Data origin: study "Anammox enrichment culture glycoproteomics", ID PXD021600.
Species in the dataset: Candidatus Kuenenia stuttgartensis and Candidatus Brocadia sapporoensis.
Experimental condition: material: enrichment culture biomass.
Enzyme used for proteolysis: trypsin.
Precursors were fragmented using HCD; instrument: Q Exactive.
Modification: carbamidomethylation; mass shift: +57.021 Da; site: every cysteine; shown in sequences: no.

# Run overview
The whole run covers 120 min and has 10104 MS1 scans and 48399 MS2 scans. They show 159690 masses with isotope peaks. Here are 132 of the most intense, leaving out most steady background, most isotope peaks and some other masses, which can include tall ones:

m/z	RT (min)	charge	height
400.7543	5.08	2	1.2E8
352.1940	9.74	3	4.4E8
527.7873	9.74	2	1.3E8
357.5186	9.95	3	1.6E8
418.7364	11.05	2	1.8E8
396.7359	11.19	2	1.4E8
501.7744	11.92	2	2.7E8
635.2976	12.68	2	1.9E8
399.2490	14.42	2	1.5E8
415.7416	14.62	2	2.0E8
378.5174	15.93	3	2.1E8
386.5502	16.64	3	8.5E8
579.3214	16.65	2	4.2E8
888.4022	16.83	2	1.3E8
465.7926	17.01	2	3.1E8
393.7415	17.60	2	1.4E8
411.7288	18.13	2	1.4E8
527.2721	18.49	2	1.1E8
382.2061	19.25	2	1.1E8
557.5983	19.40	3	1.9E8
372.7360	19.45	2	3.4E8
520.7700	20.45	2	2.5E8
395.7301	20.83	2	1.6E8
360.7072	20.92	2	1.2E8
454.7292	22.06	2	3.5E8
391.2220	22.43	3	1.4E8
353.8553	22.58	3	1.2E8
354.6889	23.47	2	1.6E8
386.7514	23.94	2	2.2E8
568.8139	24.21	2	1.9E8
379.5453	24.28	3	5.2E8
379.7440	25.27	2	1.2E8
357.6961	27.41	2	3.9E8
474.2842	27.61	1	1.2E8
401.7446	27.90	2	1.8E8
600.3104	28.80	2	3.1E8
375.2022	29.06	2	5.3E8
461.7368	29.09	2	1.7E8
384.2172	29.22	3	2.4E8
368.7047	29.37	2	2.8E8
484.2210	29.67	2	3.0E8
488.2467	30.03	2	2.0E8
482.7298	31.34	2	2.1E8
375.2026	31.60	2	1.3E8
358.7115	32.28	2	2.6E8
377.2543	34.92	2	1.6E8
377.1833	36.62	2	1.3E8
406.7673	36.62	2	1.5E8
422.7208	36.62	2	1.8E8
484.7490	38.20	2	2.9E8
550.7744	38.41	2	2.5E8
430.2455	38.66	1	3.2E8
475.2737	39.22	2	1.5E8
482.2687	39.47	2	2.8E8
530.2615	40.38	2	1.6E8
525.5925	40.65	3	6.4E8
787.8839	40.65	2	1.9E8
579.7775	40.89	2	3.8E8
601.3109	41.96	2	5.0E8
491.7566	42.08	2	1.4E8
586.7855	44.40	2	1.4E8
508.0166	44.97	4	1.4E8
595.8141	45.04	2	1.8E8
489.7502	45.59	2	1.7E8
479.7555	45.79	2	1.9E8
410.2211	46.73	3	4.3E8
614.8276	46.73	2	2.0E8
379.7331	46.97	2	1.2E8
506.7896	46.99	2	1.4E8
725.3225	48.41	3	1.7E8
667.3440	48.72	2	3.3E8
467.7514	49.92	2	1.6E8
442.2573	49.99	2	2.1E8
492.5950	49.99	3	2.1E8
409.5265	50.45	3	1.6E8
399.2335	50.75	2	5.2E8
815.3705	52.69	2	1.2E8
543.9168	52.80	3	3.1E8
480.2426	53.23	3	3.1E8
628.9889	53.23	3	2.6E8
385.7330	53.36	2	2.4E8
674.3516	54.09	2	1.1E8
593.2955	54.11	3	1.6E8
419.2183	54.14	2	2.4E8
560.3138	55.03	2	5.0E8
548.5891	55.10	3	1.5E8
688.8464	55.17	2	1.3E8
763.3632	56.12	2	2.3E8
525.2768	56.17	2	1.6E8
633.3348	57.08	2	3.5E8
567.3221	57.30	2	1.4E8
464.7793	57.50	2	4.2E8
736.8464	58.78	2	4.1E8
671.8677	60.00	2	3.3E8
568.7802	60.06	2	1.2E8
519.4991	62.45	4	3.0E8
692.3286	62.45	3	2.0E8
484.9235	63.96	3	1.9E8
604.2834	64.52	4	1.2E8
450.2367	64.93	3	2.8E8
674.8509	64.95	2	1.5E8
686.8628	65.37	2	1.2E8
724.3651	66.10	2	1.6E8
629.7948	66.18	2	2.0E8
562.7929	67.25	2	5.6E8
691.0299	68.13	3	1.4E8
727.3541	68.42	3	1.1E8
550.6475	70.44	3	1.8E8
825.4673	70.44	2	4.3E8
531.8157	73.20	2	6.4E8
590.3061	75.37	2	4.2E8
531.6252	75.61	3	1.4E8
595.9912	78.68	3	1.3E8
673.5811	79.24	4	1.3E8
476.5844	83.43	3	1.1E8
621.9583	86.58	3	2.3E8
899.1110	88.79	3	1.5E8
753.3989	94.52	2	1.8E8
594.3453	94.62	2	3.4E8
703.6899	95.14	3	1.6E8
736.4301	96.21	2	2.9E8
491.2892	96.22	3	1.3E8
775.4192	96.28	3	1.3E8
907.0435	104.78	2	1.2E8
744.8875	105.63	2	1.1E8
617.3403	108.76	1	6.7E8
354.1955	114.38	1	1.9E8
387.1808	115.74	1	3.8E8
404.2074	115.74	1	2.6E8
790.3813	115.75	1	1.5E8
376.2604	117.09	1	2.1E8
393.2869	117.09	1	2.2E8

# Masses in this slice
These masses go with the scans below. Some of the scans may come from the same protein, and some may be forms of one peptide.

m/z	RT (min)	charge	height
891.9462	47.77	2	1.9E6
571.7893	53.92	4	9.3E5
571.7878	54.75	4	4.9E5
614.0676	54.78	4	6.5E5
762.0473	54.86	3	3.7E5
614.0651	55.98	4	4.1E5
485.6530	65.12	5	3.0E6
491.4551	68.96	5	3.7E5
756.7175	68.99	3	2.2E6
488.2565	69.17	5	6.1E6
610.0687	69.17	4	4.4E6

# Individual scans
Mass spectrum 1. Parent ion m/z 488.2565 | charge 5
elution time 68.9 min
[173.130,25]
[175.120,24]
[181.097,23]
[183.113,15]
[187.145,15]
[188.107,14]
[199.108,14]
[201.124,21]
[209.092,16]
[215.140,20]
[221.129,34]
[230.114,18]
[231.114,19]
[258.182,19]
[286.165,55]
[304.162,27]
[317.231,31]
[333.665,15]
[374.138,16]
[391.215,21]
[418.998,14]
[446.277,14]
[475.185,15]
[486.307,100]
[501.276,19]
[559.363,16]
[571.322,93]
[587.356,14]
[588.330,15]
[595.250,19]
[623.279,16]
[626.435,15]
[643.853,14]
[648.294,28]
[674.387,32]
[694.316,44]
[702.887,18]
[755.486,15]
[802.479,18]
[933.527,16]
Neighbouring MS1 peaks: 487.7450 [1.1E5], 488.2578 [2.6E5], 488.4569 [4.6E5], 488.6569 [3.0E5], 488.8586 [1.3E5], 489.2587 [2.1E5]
Ion assignments: y1 (175.120) | y2 (317.231) | y3 (446.277) | y4 (559.363) | y5 (674.387) | y6 (802.479) | y7 (933.527) | y9++ (588.330) | y11++ (702.887) | y12+++ (501.276) | b6 (595.250) | b7 (694.316) | y10-NH3++ (643.853)
Peptide call: AAEHEGVIEPTQELMKDIEK(+14.02)R, 0.65 / AAEHEGVIEPTQELMKDIE(+14.02)KR, 0.20 / AAEHEGVIEPTQELMKDIEKR(+14.02), 0.05
Protein: Conserved hypothetical (Monoheme) protein (c556, Q1PZD3, Kuenenia stuttgartiensis)

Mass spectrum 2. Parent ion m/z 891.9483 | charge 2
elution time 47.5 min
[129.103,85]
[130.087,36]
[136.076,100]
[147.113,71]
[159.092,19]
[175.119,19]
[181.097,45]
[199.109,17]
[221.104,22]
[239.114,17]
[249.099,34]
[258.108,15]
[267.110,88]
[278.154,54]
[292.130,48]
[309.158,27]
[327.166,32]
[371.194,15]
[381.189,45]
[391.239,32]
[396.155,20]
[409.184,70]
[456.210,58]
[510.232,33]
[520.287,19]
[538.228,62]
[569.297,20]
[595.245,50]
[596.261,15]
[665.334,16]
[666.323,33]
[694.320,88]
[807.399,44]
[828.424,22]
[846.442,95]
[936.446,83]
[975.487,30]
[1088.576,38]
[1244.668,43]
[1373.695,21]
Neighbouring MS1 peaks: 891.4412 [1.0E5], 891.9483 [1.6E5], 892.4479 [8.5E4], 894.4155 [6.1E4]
Ion assignments: y1 (147.113) | y2 (278.154) | y3 (391.239) | y4 (520.287) | y7 (846.442) | y8 (975.487) | y9 (1088.576) | y11 (1244.668) | y12 (1373.695) | b4 (409.184) | b5 (538.228) | b6 (595.245) | b7 (694.320) | b8 (807.399) | b9 (936.446) | y1-H2O (129.103) | y1-NH3 (130.087) | y7-H2O (828.424) | a4 (381.189) | a5 (510.232) | a7 (666.323) | PT-H2O internal (181.097) | PT internal (199.109) | EH-CO internal (239.114) | EH-H2O internal (249.099) | QE internal (258.108) | EH internal (267.110) | PTQ-H2O internal (309.158) | PTQ internal (327.166) | QEL internal (371.194) | EHE internal (396.155) | EPTQ internal (456.210) | PTQEL internal (569.297)
Peptide call: AAEHEGVIEPTQELMK selected as M+1, 0.99
Protein: Conserved hypothetical (Monoheme) protein (c556, Q1PZD3, Kuenenia stuttgartiensis)

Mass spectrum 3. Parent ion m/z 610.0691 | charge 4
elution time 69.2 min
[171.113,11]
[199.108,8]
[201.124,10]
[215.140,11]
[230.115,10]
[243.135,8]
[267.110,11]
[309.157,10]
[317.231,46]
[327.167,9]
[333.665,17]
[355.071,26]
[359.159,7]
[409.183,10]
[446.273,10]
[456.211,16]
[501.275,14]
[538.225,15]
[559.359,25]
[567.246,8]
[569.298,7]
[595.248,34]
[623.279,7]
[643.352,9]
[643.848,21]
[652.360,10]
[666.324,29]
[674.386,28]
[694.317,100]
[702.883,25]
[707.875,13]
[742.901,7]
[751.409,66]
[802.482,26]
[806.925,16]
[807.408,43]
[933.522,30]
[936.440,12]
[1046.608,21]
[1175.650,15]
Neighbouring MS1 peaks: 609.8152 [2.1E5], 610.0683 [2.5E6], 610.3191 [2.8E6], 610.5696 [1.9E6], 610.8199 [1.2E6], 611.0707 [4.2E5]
Ion assignments: y2 (317.231) | y3 (446.273) | y4 (559.359) | y5 (674.386) | y6 (802.482) | y7 (933.522) | y8 (1046.608) | y9 (1175.650) | y10++ (652.360) | y11++ (702.883) | y12++ (751.409) | y12+++ (501.275) | b4 (409.183) | b5 (538.225) | b6 (595.248) | b7 (694.317) | b8 (807.408) | b9 (936.440) | y10-H2O++ (643.352) | y10-NH3++ (643.848) | y12-NH3++ (742.901) | y13-H2O++ (806.925) | a7 (666.324) | PT-CO internal (171.113) | PT internal (199.108) | IE-CO internal (215.140) | TQ internal (230.115) | IE internal (243.135) | EH internal (267.110) | PTQ-H2O internal (309.157) | PTQ internal (327.167) | TQE internal (359.159) | EPTQ internal (456.211) | PTQEL internal (569.298)
Peptide call: AAEHEGVIEPTQELMKDIEK(+14.02)R, 0.50 / AAEHEGVIEPTQELMKDIEKR(+14.02), 0.30 / AAEHEGVIEPTQELMKDIE(+14.02)KR, 0.10
Protein: Conserved hypothetical (Monoheme) protein (c556, Q1PZD3, Kuenenia stuttgartiensis)

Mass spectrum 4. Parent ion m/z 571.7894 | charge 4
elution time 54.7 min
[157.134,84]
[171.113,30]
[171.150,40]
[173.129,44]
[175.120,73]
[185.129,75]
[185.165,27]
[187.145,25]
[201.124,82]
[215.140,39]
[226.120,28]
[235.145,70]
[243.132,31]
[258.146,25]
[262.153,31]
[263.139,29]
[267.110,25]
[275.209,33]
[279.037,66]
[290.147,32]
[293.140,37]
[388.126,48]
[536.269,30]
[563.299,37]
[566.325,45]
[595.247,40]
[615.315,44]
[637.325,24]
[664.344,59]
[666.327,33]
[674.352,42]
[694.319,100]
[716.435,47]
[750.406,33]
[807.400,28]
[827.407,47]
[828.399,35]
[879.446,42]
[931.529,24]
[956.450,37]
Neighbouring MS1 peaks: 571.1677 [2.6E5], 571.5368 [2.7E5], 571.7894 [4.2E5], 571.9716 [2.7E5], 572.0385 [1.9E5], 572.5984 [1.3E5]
Ion assignments: y11++ (674.352) | b6 (595.247) | b7 (694.319) | b8 (807.400) | y2-H2O (258.146)
Peptide call: AAEHEGVIEPTQELM(+15.99)KDIEK selected as M+1, 0.60
Protein: Conserved hypothetical (Monoheme) protein (c556, Q1PZD3, Kuenenia stuttgartiensis), if the peptide is right

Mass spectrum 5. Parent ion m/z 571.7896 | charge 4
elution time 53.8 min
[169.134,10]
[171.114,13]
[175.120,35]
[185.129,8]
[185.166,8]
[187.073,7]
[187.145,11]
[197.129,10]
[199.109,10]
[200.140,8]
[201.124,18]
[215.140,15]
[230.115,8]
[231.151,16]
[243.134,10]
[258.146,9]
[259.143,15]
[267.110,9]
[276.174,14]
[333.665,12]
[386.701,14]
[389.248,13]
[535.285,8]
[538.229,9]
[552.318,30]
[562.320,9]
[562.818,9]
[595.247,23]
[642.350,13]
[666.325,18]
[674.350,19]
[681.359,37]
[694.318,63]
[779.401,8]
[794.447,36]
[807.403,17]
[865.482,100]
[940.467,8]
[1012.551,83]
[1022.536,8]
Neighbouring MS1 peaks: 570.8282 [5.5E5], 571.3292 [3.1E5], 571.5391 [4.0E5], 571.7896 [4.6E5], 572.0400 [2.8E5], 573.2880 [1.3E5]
Ion assignments: y6 (779.401) | y11++ (674.350) | b5 (538.229) | b6 (595.247) | b7 (694.318) | b8 (807.403) | y2-H2O (258.146) | y11-CH4SO++ (642.350) | a7 (666.325)
Peptide call: AAEHEGVIEPTQELM(+15.99)KDIEK selected as M+1, 0.90
Protein: Conserved hypothetical (Monoheme) protein (c556, Q1PZD3, Kuenenia stuttgartiensis)

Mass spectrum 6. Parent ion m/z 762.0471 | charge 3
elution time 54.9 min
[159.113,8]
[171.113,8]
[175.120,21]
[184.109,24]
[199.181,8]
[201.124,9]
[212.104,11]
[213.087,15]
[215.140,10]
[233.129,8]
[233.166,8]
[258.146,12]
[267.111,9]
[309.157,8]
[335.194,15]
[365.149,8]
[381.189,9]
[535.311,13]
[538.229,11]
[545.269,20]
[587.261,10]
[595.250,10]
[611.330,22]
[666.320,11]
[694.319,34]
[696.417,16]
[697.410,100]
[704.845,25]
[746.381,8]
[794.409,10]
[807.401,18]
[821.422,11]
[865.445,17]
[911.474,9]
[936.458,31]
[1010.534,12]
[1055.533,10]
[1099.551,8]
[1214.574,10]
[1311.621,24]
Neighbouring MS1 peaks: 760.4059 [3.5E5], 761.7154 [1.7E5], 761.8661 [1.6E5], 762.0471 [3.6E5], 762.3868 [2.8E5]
Ion assignments: b5 (538.229) | b6 (595.250) | b7 (694.319) | b8 (807.401) | y2-H2O (258.146) | a7 (666.320)
Peptide call: AAEHEGVIEPTQELM(+15.99)KDIEK selected as M+1, 0.85
Protein: Conserved hypothetical (Monoheme) protein (c556, Q1PZD3, Kuenenia stuttgartiensis)

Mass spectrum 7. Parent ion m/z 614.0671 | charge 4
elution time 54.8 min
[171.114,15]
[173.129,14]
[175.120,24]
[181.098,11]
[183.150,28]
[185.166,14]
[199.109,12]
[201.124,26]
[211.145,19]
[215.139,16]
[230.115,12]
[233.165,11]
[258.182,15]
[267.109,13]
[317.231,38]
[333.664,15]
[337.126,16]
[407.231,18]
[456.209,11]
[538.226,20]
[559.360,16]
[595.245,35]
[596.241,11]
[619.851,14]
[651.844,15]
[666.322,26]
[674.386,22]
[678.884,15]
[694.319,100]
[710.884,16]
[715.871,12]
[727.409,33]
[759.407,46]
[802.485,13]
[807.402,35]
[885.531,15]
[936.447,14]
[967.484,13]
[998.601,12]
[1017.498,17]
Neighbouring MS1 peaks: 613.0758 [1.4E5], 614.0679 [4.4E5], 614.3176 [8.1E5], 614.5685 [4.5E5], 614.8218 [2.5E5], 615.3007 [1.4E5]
Ion assignments: y1 (175.120) | y2 (317.231) | y4 (559.360) | y5 (674.386) | y6 (802.485) | y11++ (710.884) | y12++ (759.407) | b5 (538.226) | b6 (595.245) | b7 (694.319) | b8 (807.402) | b9 (936.447) | y8-CH4SO (998.601) | y10-NH3++ (651.844) | y11-CH4SO++ (678.884) | y12-CH4SO++ (727.409) | a7 (666.322) | PT-CO internal (171.114) | PT-H2O internal (181.098) | PT internal (199.109) | TQ internal (230.115) | EH internal (267.109) | EPTQ internal (456.209)
Peptide call: AAEHEGVIEPTQELM(+15.99)KDIEK(+14.02)R, 0.70 / AAEHEGVIEPTQELM(+15.99)KDIE(+14.02)KR, 0.10 / AAEHEGVIEPTQELM(+15.99)KDIEKR(+14.02), 0.05
Protein: Conserved hypothetical (Monoheme) protein (c556, Q1PZD3, Kuenenia stuttgartiensis)

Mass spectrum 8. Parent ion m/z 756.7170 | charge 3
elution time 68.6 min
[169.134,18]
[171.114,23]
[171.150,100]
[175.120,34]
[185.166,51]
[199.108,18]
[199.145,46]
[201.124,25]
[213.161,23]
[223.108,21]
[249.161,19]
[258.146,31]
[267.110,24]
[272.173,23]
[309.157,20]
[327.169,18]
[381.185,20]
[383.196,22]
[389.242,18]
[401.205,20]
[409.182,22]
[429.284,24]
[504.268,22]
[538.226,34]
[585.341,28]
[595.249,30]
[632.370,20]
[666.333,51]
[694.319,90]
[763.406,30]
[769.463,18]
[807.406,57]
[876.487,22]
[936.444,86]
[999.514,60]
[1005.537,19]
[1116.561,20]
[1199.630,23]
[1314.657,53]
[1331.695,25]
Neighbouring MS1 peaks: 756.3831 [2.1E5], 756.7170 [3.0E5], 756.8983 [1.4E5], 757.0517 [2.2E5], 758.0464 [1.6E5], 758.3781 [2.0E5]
Ion assignments: y3 (389.242) | y4 (504.268) | y5 (632.370) | y6 (763.406) | y7 (876.487) | y8 (1005.537) | y11 (1331.695) | b4 (409.182) | b5 (538.226) | b6 (595.249) | b7 (694.319) | b8 (807.406) | b9 (936.444) | y2-H2O (258.146) | y9-NH3 (1116.561) | y11-NH3 (1314.657) | PT-CO internal (171.114) | VI-CO internal (185.166) | PT internal (199.108) | VI internal (213.161) | EH internal (267.110) | PTQ-H2O internal (309.157) | PTQ internal (327.169)
Peptide call: AAEHEGVIEPTQELMKDIEK selected as M+1, 0.99
Protein: Conserved hypothetical (Monoheme) protein (c556, Q1PZD3, Kuenenia stuttgartiensis)

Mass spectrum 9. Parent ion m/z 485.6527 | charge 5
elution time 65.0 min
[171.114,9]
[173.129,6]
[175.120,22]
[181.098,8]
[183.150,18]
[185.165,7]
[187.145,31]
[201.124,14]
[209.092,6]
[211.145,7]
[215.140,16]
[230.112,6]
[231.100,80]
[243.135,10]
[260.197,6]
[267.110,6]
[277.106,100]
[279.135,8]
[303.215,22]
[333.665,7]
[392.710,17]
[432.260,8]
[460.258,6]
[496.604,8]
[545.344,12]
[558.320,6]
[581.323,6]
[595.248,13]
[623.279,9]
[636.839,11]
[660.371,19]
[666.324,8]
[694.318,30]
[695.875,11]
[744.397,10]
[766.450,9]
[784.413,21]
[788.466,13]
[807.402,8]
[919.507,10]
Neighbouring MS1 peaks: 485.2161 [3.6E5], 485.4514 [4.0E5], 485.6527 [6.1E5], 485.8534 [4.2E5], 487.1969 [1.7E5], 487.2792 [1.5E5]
Ion assignments: y1 (175.120) | y2 (303.215) | y3 (432.260) | y4 (545.344) | y5 (660.371) | y6 (788.466) | y7 (919.507) | y7++ (460.258) | y9++ (581.323) | y11++ (695.875) | y12++ (744.397) | y12+++ (496.604) | b6 (595.248) | b7 (694.318) | b8 (807.402) | y10-NH3++ (636.839) | a7 (666.324)
Peptide call: AAEHEGVIEPTQELMKDIEKR selected as M+1, 0.99
Protein: Conserved hypothetical (Monoheme) protein (c556, Q1PZD3, Kuenenia stuttgartiensis)

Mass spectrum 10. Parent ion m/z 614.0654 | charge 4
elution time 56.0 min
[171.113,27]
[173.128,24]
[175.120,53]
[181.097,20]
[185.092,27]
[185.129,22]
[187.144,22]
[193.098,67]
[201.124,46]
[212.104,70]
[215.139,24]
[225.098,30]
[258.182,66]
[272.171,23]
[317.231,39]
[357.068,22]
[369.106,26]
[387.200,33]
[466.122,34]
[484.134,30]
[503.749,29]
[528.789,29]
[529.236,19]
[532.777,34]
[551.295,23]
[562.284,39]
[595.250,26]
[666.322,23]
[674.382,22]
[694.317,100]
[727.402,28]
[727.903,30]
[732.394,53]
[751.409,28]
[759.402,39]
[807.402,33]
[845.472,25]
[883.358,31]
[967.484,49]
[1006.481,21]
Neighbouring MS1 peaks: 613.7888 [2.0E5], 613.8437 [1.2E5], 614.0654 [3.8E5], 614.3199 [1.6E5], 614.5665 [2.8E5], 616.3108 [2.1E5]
Ion assignments: y1 (175.120) | y2 (317.231) | y5 (674.382) | y12++ (759.402) | b6 (595.250) | b7 (694.317) | b8 (807.402) | y12-CH4SO++ (727.402) | a7 (666.322) | y12-CH4SO++ isotope (727.903)
Peptide call: AAEHEGVIEPTQELM(+15.99)KDIEK(+14.02)R, 0.30
Protein: Conserved hypothetical (Monoheme) protein (c556, Q1PZD3, Kuenenia stuttgartiensis), if the peptide is right

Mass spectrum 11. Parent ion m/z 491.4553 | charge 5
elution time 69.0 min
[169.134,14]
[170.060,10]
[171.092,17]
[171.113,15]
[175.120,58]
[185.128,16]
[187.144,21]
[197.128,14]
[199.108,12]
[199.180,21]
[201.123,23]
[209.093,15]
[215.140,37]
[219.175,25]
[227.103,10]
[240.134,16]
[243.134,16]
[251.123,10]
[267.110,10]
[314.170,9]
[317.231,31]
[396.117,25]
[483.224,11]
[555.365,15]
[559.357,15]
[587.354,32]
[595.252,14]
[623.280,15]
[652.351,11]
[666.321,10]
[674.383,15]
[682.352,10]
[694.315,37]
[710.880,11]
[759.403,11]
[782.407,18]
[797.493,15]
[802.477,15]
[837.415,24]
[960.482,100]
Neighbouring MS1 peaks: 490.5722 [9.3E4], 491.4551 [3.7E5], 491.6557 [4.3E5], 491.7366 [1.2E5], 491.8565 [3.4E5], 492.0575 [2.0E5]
Ion assignments: y1 (175.120) | y2 (317.231) | y4 (559.357) | y5 (674.383) | y6 (802.477) | y11++ (710.880) | y12++ (759.403) | y17+++ (682.352) | b6 (595.252) | b7 (694.315) | a7 (666.321)
Peptide call: AAEHEGVIEPTQELM(+15.99)KDIEK(+14.02)R, 0.65 / AAEHEGVIEPTQELM(+15.99)KDIE(+14.02)KR, 0.15 / AAEHEGVIEPTQELM(+15.99)KDIEKR(+14.02), 0.10
Protein: Conserved hypothetical (Monoheme) protein (c556, Q1PZD3, Kuenenia stuttgartiensis)

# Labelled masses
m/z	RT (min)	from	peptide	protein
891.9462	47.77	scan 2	AAEHEGVIEPTQELMK selected as M+1	c556
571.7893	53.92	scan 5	AAEHEGVIEPTQELM(+15.99)KDIEK selected as M+1	c556
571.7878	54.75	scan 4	AAEHEGVIEPTQELM(+15.99)KDIEK selected as M+1 (uncertain)	c556, if the peptide is right
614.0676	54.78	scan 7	AAEHEGVIEPTQELM(+15.99)KDIEK(+14.02)R (site uncertain)	c556
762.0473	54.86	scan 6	AAEHEGVIEPTQELM(+15.99)KDIEK selected as M+1	c556
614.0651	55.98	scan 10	AAEHEGVIEPTQELM(+15.99)KDIEK(+14.02)R (only a guess)	c556, if the peptide is right
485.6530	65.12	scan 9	AAEHEGVIEPTQELMKDIEKR selected as M+1	c556
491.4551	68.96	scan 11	AAEHEGVIEPTQELM(+15.99)KDIEK(+14.02)R (site uncertain)	c556
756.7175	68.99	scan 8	AAEHEGVIEPTQELMKDIEK selected as M+1	c556
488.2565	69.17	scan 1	AAEHEGVIEPTQELMKDIEK(+14.02)R (site uncertain)	c556
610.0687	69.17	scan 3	AAEHEGVIEPTQELMKDIEK(+14.02)R (site uncertain)	c556

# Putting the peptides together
- Scans 1, 2, 3, 5, 6, 7, 8, 9 and 11: 3 peptides of Conserved hypothetical (Monoheme) protein (c556, Q1PZD3, Kuenenia stuttgartiensis). These scans cover residues 37-57 of its 182 residues. Scans 4 and 10 may belong here too.